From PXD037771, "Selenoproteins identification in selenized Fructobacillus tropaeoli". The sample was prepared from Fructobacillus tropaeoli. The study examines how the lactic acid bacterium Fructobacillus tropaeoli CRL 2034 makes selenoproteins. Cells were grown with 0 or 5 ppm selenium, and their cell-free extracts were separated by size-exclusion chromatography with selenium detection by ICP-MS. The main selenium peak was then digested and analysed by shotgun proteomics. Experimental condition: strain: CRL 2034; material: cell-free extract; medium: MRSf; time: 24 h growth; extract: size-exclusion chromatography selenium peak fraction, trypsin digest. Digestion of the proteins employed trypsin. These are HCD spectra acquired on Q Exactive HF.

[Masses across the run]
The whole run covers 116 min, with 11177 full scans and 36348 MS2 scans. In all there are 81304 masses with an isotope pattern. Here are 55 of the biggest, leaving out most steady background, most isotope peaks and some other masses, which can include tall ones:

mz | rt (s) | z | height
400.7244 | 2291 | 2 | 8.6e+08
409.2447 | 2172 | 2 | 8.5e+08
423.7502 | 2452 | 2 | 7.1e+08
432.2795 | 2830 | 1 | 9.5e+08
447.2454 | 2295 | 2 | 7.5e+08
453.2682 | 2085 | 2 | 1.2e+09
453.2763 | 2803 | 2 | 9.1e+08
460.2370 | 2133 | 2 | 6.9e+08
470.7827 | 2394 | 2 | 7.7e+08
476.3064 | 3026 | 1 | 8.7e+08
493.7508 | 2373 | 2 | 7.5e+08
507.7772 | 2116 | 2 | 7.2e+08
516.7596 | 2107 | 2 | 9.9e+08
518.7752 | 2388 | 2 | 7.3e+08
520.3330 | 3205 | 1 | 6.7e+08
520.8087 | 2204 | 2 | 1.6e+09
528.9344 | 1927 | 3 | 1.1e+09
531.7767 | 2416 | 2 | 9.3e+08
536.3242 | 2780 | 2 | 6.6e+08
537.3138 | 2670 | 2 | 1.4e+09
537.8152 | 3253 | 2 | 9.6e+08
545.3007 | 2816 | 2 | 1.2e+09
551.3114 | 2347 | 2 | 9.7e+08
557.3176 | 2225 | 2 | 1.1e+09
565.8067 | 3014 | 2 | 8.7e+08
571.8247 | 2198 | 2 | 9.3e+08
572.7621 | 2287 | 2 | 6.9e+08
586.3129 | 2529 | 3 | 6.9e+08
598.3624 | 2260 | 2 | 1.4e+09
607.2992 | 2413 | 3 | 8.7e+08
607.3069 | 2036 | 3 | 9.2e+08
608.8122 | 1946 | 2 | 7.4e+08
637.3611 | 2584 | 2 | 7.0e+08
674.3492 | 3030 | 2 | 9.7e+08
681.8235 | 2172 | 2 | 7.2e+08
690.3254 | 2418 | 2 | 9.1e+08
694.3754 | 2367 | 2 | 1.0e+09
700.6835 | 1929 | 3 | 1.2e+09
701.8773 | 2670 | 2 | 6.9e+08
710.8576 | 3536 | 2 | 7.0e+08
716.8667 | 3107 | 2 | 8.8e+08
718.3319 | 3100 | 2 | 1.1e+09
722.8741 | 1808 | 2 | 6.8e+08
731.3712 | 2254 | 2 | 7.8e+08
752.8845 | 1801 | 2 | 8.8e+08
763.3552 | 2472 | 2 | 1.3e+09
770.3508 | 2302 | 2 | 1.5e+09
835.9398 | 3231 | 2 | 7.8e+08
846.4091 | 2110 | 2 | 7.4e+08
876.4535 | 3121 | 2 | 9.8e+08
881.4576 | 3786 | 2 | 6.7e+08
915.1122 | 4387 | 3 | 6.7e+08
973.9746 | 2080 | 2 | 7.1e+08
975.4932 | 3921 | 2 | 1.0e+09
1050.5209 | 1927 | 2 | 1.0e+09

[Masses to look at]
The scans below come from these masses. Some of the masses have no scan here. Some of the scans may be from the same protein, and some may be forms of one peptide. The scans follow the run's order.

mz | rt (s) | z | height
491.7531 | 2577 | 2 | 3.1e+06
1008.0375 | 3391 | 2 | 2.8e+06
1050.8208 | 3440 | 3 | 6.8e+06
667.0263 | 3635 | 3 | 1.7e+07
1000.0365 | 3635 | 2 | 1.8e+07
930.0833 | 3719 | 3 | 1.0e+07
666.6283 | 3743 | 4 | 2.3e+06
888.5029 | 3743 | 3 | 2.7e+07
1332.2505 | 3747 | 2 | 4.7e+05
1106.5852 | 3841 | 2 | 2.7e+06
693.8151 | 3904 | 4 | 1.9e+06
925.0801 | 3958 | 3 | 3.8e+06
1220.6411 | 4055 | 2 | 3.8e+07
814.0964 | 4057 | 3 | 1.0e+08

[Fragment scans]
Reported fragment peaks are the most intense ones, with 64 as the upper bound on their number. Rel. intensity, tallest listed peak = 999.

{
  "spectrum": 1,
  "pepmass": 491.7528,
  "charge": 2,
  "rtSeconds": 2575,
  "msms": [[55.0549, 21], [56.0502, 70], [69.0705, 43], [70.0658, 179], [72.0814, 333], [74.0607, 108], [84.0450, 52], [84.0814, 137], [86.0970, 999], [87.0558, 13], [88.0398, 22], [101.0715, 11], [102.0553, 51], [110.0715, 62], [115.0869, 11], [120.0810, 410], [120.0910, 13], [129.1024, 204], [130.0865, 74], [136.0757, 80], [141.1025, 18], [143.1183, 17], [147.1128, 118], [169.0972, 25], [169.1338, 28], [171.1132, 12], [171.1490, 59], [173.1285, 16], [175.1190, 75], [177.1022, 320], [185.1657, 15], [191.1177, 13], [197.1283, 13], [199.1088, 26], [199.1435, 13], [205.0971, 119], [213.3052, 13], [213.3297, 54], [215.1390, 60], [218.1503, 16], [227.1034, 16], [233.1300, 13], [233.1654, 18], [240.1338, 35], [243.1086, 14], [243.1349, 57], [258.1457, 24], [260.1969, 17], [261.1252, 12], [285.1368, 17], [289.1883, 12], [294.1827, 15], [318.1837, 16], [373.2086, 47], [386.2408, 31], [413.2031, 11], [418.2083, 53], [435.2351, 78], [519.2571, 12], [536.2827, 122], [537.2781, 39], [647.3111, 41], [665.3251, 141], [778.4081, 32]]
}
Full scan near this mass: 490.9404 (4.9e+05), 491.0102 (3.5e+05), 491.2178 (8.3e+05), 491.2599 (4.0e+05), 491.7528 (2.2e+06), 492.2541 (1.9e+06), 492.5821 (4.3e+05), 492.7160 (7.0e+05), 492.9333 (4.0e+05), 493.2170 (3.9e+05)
Proposed peptide: GFIETPYR - high, 98%
Ion assignments: 70.0658 immonium P, 74.0607 immonium T, 84.0450 immonium E-H2O, 86.0970 immonium L/I, 102.0553 immonium E, 120.0810 immonium F, 136.0757 immonium Y, 171.1132 int TP-CO, 175.1190 y1+, 177.1022 a2+, 199.1088 int TP, 205.0971 b2+, 215.1390 int IE-CO, 233.1300 int PY-CO, 243.1349 int IE, 261.1252 int PY, 318.1837 b3+, 418.2083 y3-NH3+, 435.2351 y3+, 519.2571 y4-NH3+, 536.2827 y4+, 647.3111 y5-H2O+, 665.3251 y5+, 778.4081 y6+

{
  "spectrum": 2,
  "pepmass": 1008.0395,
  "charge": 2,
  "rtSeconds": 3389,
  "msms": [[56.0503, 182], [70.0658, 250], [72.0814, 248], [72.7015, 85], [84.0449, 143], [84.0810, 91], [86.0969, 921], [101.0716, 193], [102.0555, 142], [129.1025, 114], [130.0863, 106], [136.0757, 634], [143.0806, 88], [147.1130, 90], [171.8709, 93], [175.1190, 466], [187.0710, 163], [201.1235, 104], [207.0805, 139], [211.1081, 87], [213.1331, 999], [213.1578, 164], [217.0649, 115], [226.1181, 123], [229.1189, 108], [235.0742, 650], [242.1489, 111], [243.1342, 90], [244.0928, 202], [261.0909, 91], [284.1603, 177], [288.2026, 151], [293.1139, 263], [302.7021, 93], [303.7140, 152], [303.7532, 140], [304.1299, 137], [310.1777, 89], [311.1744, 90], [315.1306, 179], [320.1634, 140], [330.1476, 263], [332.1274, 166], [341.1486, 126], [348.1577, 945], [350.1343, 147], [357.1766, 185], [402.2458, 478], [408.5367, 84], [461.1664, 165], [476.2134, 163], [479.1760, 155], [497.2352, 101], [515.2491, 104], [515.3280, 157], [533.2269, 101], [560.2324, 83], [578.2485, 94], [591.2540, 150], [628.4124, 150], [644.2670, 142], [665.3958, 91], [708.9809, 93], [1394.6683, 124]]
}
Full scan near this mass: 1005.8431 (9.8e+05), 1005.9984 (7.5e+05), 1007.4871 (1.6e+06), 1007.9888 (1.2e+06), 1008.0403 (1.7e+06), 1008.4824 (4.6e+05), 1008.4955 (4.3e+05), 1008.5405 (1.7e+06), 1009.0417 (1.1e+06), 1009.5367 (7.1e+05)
Proposed peptide: M[Oxidation]SIQDAATVTPQQLINIR - fairly high, 90%
Ion assignments: 70.0658 immonium P, 72.0814 immonium V, 84.0449 immonium Q-NH3, 86.0969 immonium L/I, 101.0716 immonium Q, 143.0806 int AA, 175.1190 y1+, 187.0710 int DA, 201.1235 int SI, 207.0805 a2+, 217.0649 b2-H2O+, 226.1181 int PQ, 235.0742 b2+, 242.1489 int IQ, 244.0928 int QD, 284.1603 b3-CH4SO+, 288.2026 y2+, 315.1306 int QDA, 320.1634 a3+, 330.1476 b3-H2O+, 348.1577 b3+, 357.1766 int IQD, 402.2458 y3+, 476.2134 b4+, 515.3280 y4+, 628.4124 y5+, 644.2670 b6-H2O+

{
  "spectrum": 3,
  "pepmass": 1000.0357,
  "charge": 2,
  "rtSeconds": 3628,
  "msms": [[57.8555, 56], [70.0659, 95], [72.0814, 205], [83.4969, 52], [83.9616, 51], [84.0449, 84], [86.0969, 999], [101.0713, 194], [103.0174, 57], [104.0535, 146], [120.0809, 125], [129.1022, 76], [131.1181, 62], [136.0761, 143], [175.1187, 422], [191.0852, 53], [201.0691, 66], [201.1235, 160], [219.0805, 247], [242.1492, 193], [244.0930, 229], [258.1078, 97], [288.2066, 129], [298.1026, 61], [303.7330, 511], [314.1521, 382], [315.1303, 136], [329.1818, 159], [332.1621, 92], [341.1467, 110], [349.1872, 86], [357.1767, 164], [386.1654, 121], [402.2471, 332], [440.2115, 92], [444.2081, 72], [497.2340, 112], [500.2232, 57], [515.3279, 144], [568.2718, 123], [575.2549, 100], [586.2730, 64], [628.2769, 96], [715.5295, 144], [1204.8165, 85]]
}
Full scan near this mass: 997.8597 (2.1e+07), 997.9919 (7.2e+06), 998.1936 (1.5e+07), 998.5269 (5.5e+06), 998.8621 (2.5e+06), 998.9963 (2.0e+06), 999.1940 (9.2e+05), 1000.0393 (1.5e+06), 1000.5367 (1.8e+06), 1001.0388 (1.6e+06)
Compared with scan 2, the neutral mass is about 16.01 Da lighter. Shared peaks include that scan's y1+, y2+, y3+ and y4+.
Proposed peptide: MSIQDAATVTPQQLINIR - fairly high, 85%
Ion assignments: 70.0659 immonium P, 72.0814 immonium V, 84.0449 immonium Q-NH3, 86.0969 immonium L/I, 101.0713 immonium Q, 104.0535 immonium M, 175.1187 y1+, 191.0852 a2+, 201.0691 b2-H2O+, 201.1235 int SI, 219.0805 b2+, 242.1492 int IQ, 244.0930 int QD, 258.1078 int DAA, 288.2066 y2+, 314.1521 b3-H2O+, 315.1303 int QDA, 329.1818 int SIQ, 332.1621 b3+, 357.1767 int IQD, 386.1654 int QDAA, 402.2471 y3+, 444.2081 int SIQD, 515.3279 y4+, 575.2549 b5+, 628.2769 b6-H2O+

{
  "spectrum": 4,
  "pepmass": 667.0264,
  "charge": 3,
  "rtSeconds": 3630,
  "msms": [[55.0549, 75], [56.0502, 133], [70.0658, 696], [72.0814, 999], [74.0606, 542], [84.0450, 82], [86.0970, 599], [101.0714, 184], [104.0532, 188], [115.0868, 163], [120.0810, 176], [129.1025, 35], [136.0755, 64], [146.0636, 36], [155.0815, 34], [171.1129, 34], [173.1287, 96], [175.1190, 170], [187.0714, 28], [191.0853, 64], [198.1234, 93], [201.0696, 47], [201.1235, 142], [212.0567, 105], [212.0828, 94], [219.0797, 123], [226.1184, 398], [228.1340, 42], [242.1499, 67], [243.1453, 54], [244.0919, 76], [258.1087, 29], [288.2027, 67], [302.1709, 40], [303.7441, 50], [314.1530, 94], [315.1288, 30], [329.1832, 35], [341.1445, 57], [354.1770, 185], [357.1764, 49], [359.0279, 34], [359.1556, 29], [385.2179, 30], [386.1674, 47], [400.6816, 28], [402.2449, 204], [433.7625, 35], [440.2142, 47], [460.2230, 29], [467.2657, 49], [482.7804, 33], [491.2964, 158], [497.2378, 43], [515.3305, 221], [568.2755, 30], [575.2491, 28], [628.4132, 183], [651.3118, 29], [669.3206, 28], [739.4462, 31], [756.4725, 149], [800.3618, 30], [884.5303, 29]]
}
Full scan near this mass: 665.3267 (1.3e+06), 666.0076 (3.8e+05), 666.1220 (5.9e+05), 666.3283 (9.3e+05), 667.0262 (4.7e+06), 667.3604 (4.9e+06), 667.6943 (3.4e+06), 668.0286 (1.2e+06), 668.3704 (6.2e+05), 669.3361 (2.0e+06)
Same neutral mass as scan 3, in a different charge state and at about the same time. Shared peaks include scan 3's b2+, b5+, y1+, y2+, y3+ and y4+.
Proposed peptide: MSIQDAATVTPQQLINIR - high, 99%
Ion assignments: 70.0658 immonium P, 72.0814 immonium V, 74.0606 immonium T, 84.0450 immonium Q-NH3, 86.0970 immonium L/I, 101.0714 immonium Q, 104.0532 immonium M, 173.1287 int SI-CO, 175.1190 y1+, 187.0714 int DA, 191.0853 a2+, 198.1234 int PQ-CO, 201.0696 b2-H2O+, 201.1235 int SI, 219.0797 b2+, 226.1184 int PQ, 228.1340 int IN, 242.1499 int IQ, 244.0919 int QD, 258.1087 int DAA, 288.2027 y2+, 302.1709 int TVT, 314.1530 b3-H2O+, 315.1288 int QDA, 329.1832 int SIQ, 354.1770 int PQQ, 357.1764 int IQD, 359.1556 int DAAT, 385.2179 y3-NH3+, 386.1674 int QDAA, 402.2449 y3+, 460.2230 b4+, 482.7804 y8-NH3++, 491.2964 y8++, 515.3305 y4+, 575.2491 b5+, 628.4132 y5+, 739.4462 y6-NH3+, 756.4725 y6+, 800.3618 b8-H2O+, 884.5303 y7+

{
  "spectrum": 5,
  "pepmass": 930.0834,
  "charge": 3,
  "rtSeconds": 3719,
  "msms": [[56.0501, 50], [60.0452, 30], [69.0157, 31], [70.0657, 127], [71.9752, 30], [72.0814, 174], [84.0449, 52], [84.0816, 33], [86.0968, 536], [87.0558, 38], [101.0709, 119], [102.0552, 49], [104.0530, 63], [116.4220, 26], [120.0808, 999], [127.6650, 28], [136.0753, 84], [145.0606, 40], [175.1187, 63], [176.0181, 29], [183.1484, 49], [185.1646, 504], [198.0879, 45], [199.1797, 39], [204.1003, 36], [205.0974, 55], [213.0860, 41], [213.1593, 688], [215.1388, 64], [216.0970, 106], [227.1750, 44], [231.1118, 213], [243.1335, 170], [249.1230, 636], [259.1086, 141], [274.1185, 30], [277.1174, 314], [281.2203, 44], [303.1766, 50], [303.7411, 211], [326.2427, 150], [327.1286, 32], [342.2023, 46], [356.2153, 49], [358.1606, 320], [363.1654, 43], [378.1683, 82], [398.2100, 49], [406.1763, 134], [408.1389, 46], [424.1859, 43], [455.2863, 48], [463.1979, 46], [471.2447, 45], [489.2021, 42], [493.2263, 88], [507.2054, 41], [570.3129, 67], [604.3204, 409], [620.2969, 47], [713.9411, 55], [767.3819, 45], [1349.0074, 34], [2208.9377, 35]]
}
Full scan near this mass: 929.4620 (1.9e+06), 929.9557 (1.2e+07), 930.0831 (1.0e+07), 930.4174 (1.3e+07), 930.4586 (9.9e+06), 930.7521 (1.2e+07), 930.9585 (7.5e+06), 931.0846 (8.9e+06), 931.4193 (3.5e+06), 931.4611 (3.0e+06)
Proposed peptide: EFFGSSQLSQFM[Oxidation]DQTNPLGEMNHK - low, 50%; alternatively EFFGSSQLSQFMDQTNPLGEM[Oxidation]NHK - very low, 10%
The peaks do not settle the modification site.
Ion assignments (best match): 60.0452 immonium S, 70.0657 immonium P, 84.0449 immonium E-H2O, 84.0816 immonium K-NH3, 86.0968 immonium L/I, 87.0558 immonium N, 101.0709 immonium Q, 102.0552 a1+, 104.0530 immonium M, 120.0808 immonium F, 145.0606 int GS, 198.0879 int SQ-H2O, 205.0974 int FG, 216.0970 int SQ, 249.1230 a2+, 259.1086 b2-H2O+, 277.1174 b2+, 358.1606 y6++, 363.1654 int SQF, 398.2100 y3+, 406.1763 b3-H2O+, 424.1859 b3+, 463.1979 b4-H2O+

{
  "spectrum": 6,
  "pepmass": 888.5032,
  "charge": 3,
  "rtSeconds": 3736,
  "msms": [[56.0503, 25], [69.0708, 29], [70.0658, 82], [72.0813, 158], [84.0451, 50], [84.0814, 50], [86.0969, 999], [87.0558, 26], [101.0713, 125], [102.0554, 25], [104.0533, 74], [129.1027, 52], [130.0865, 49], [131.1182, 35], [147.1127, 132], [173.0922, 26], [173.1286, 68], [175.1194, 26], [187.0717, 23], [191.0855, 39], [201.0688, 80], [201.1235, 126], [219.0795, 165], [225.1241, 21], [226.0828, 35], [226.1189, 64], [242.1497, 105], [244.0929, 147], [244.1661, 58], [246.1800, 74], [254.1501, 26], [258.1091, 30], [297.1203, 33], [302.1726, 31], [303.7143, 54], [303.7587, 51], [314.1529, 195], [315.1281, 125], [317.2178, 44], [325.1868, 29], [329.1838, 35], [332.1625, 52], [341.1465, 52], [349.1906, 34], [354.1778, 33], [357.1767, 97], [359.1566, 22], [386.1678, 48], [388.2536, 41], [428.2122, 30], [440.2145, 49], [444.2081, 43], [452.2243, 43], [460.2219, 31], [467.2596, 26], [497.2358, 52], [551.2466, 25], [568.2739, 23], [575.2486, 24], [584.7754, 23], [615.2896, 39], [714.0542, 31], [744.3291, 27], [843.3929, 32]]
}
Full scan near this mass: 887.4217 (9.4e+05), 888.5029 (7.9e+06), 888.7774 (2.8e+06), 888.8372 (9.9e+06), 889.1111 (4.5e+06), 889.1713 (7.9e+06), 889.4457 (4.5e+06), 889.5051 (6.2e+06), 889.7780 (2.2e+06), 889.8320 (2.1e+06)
Relative to scan 4, this peptide measures about 664.43 Da heavier. Recurring here: that scan's b2+, b4+ and b5+.
Proposed peptide: MSIQDAATVTPQQLINIRPVVAAVK - fairly high, 90%
Ion assignments: 70.0658 immonium P, 72.0813 immonium V, 84.0451 immonium Q-NH3, 84.0814 immonium K-NH3, 86.0969 immonium L/I, 87.0558 immonium N, 101.0713 immonium Q, 104.0533 immonium M, 129.1027 y1-H2O+, 130.0865 y1-NH3+, 147.1127 y1+, 173.0922 int AT, 173.1286 int SI-CO, 187.0717 int DA, 191.0855 a2+, 201.0688 b2-H2O+, 201.1235 int SI, 219.0795 b2+, 226.1189 int PQ, 242.1497 int IQ, 244.0929 int QD, 244.1661 y5++, 246.1800 y2+, 258.1091 int DAA, 302.1726 int TVT, 314.1529 b3-H2O+, 315.1281 int QDA, 317.2178 y3+, 329.1838 int SIQ, 332.1625 b3+, 354.1778 int PQQ, 357.1767 int IQD, 359.1566 int DAAT, 386.1678 int QDAA, 388.2536 y4+, 428.2122 int IQDA, 444.2081 int SIQD, 460.2219 b4+, 467.2596 int PQQL, 575.2486 b5+

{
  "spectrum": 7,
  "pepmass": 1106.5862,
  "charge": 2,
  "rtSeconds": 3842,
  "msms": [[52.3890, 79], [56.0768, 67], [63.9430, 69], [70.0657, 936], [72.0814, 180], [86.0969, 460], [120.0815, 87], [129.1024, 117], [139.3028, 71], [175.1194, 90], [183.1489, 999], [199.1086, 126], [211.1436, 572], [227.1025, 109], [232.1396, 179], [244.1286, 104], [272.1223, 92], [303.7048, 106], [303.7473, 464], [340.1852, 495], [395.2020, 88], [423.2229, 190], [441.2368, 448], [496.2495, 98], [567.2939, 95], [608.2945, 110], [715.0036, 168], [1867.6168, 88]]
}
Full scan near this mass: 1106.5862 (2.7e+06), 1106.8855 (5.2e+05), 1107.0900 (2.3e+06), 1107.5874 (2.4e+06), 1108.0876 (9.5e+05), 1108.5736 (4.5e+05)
Proposed peptide: PIETPEGPNIGLINSLATYGR - fairly high, 90%
Ion assignments: 70.0657 immonium P, 86.0969 immonium L/I, 175.1194 y1+, 183.1489 a2+, 199.1086 int TP, 211.1436 b2+, 227.1025 int PE, 232.1396 y2+, 340.1852 b3+, 395.2020 y3+, 423.2229 b4-H2O+, 441.2368 b4+, 496.2495 y4+

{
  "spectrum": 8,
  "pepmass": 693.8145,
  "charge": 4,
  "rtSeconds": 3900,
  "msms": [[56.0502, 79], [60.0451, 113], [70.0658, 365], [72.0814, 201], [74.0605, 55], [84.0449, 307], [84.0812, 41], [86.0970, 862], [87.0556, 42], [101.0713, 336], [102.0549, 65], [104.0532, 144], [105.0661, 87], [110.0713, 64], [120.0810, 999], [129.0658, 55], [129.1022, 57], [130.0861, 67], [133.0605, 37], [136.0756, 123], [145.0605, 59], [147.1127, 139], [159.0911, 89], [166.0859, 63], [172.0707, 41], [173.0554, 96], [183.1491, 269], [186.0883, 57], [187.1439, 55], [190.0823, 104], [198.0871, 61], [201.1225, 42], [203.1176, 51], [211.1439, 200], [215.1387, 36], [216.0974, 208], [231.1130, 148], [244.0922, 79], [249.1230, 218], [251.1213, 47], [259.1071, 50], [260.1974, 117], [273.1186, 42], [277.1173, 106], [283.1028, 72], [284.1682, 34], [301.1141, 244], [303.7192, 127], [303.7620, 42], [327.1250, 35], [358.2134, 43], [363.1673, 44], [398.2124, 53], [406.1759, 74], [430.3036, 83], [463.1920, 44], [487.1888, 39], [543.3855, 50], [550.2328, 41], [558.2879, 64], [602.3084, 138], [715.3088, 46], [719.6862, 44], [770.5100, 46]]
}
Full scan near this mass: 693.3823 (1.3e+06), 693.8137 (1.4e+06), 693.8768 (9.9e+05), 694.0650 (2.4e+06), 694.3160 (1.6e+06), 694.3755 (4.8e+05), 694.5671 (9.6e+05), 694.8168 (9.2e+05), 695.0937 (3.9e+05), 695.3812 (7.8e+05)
Proposed peptide: EFFGSSQLSQFMDQTNPLGEMNHK - low, 60%
Ion assignments: 60.0451 immonium S, 70.0658 immonium P, 74.0605 y1++, 84.0449 immonium E-H2O, 84.0812 immonium K-NH3, 86.0970 immonium L/I, 87.0556 immonium N, 101.0713 immonium Q, 102.0549 a1+, 104.0532 immonium M, 110.0713 immonium H, 120.0810 immonium F, 129.1022 y1-H2O+, 130.0861 y1-NH3+, 145.0605 int GS, 147.1127 y1+, 183.1491 int PL-CO, 198.0871 int SQ-H2O, 201.1225 int LS, 211.1439 int PL, 216.0974 int SQ, 244.0922 int DQ, 249.1230 a2+, 259.1071 b2-H2O+, 277.1173 b2+, 284.1682 y2+, 363.1673 int SQF, 398.2124 y3+, 406.1759 b3-H2O+, 463.1920 b4-H2O+, 550.2328 b5-H2O+, 715.3088 y6+

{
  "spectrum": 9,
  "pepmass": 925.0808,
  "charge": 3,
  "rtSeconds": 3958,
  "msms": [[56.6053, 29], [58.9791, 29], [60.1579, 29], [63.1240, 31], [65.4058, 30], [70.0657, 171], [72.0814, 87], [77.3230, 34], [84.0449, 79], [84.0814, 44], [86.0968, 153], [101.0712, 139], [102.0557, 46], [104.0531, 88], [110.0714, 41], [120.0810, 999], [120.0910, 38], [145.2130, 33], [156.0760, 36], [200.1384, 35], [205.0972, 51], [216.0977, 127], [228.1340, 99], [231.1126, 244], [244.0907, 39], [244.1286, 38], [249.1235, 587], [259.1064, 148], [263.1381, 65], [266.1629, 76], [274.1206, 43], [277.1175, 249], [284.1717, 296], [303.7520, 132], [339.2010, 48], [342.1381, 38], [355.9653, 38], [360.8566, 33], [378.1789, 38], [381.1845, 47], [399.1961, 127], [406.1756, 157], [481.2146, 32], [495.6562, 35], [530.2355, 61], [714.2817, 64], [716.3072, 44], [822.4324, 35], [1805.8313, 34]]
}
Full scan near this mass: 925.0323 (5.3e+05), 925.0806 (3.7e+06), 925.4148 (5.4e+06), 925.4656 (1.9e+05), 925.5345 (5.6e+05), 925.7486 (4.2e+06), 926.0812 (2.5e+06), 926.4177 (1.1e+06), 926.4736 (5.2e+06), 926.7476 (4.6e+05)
Proposed peptide: EFFGSSQLSQFMDQTNPLGEMN[Deamidated]HK - fairly high, 90%
Ion assignments: 70.0657 immonium P, 84.0449 immonium E-H2O, 84.0814 immonium K-NH3, 86.0968 immonium L/I, 101.0712 immonium Q, 102.0557 a1+, 104.0531 immonium M, 110.0714 immonium H, 120.0810 immonium F, 205.0972 int FG, 216.0977 int SQ, 244.0907 int DQ, 249.1235 a2+, 259.1064 b2-H2O+, 266.1629 y2-H2O+, 277.1175 b2+, 284.1717 y2+, 381.1845 y3-H2O+, 399.1961 y3+, 406.1756 b3-H2O+, 481.2146 b4+, 530.2355 y4+, 716.3072 y6+

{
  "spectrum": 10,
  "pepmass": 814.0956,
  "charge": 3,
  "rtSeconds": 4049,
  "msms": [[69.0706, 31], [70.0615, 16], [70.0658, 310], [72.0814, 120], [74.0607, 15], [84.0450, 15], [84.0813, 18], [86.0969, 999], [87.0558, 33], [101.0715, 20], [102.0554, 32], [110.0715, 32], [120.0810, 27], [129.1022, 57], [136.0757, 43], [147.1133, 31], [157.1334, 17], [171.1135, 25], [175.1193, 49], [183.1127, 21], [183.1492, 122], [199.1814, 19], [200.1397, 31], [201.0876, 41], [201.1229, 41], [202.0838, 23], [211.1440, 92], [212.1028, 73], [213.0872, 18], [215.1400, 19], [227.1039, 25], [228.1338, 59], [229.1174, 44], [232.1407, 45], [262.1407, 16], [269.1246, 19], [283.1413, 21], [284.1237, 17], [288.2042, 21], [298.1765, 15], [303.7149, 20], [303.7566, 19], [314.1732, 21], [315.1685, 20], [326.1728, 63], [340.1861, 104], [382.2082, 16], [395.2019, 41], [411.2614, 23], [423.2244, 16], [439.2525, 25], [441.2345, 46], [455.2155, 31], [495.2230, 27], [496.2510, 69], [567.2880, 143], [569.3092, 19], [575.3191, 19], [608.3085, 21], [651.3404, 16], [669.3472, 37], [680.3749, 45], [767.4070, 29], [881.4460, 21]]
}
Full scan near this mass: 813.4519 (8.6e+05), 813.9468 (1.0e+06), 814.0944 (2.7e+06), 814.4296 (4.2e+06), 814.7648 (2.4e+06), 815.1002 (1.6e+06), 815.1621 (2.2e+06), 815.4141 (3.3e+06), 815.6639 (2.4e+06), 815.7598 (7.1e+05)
Compared with scan 7, the neutral mass is about 228.11 Da heavier. Recurring here: that scan's y1+, y2+, y3+ and y4+. Moved by the same mass: that scan's b2+ to 439.2525 (b4+ here), b4+ to 669.3472 (b6+ here).
Proposed peptide: IDPIETPEGPNIGLINSLATYGR - high, 99%
Ion assignments: 70.0658 immonium P, 74.0607 immonium T, 84.0450 immonium E-H2O, 86.0969 immonium L/I, 87.0558 immonium N, 102.0554 immonium E, 136.0757 immonium Y, 171.1135 int IG, 175.1193 y1+, 183.1492 int PI-CO, 200.1397 int NI-CO, 201.1229 a2+, 202.0838 int NS, 211.1440 int PI, 212.1028 int PN, 213.0872 int DP, 227.1039 int PE, 228.1338 int NI, 229.1174 b2+, 232.1407 y2+, 269.1246 int GPN, 284.1237 int PEG, 298.1765 a3+, 315.1685 int INS, 326.1728 b3+, 340.1861 int PIE, 382.2082 int GPNI, 395.2019 y3+, 411.2614 a4+, 439.2525 b4+, 441.2345 y8++, 455.2155 int DPIE, 495.2230 int PEGPN, 496.2510 y4+, 567.2880 y5+, 608.3085 int PEGPNI, 651.3404 b6-H2O+, 669.3472 b6+, 680.3749 y6+, 767.4070 y7+, 881.4460 y8+

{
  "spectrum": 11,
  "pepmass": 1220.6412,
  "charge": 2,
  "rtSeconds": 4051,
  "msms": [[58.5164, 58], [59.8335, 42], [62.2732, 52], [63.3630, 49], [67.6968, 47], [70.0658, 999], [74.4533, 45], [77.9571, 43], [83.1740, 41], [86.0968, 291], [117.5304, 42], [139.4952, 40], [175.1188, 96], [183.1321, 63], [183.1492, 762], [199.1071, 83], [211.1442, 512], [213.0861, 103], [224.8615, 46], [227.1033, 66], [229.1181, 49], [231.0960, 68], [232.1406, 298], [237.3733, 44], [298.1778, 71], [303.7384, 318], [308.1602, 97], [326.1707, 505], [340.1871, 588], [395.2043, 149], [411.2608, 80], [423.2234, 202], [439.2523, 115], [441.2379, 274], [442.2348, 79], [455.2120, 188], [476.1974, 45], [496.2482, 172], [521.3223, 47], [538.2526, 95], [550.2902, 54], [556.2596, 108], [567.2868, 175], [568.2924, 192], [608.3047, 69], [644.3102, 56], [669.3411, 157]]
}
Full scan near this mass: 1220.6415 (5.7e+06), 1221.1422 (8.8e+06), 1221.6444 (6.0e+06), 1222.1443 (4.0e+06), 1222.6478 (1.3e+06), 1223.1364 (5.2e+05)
Same neutral mass as scan 10, at another charge and at about the same time. Shared peaks include scan 10's b3+, b4+, b6+, y1+, y2+, y3+, y4+ and y5+.
Proposed peptide: IDPIETPEGPNIGLINSLATYGR - fairly high, 90%
Ion assignments: 70.0658 immonium P, 86.0968 immonium L/I, 175.1188 y1+, 183.1492 int PI-CO, 199.1071 int TP, 211.1442 int PI, 213.0861 int DP, 227.1033 int PE, 229.1181 b2+, 231.0960 int ET, 232.1406 y2+, 298.1778 a3+, 308.1602 b3-H2O+, 326.1707 b3+, 340.1871 int PIE, 395.2043 y3+, 411.2608 a4+, 439.2523 b4+, 455.2120 int DPIE, 496.2482 y4+, 550.2902 b5-H2O+, 567.2868 y5+, 568.2924 b5+, 608.3047 int PEGPNI, 669.3411 b6+

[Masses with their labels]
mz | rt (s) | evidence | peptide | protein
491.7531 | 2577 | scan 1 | GFIETPYR | rpoB
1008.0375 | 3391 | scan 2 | M[Oxidation]SIQDAATVTPQQLINIR | rpoB
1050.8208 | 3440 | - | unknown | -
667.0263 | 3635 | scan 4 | MSIQDAATVTPQQLINIR | rpoB
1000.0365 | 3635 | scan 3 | MSIQDAATVTPQQLINIR | rpoB
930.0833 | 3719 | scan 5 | EFFGSSQLSQFM[Oxidation]DQTNPLGEMNHK (only a guess) | rpoB, if the peptide is right
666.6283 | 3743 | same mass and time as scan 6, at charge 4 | MSIQDAATVTPQQLINIRPVVAAVK | rpoB
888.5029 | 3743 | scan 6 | MSIQDAATVTPQQLINIRPVVAAVK | rpoB
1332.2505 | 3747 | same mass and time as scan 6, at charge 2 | MSIQDAATVTPQQLINIRPVVAAVK | rpoB
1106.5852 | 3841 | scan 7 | PIETPEGPNIGLINSLATYGR | rpoB
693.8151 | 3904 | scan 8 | EFFGSSQLSQFMDQTNPLGEMNHK (uncertain) | rpoB, if the peptide is right
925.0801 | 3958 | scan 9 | EFFGSSQLSQFMDQTNPLGEMN[Deamidated]HK | rpoB
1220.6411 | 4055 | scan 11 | IDPIETPEGPNIGLINSLATYGR | rpoB
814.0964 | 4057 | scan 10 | IDPIETPEGPNIGLINSLATYGR | rpoB

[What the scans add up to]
- Scans 1, 2, 3, 4, 6, 7, 9, 10 and 11: 6 peptides of DNA-directed RNA polymerase subunit beta (rpoB, A0A3F3HHE0). These scans cover residues 441-489, 520-542 and 547-554 of its 1205 residues. Scans 5 and 8 may belong here too.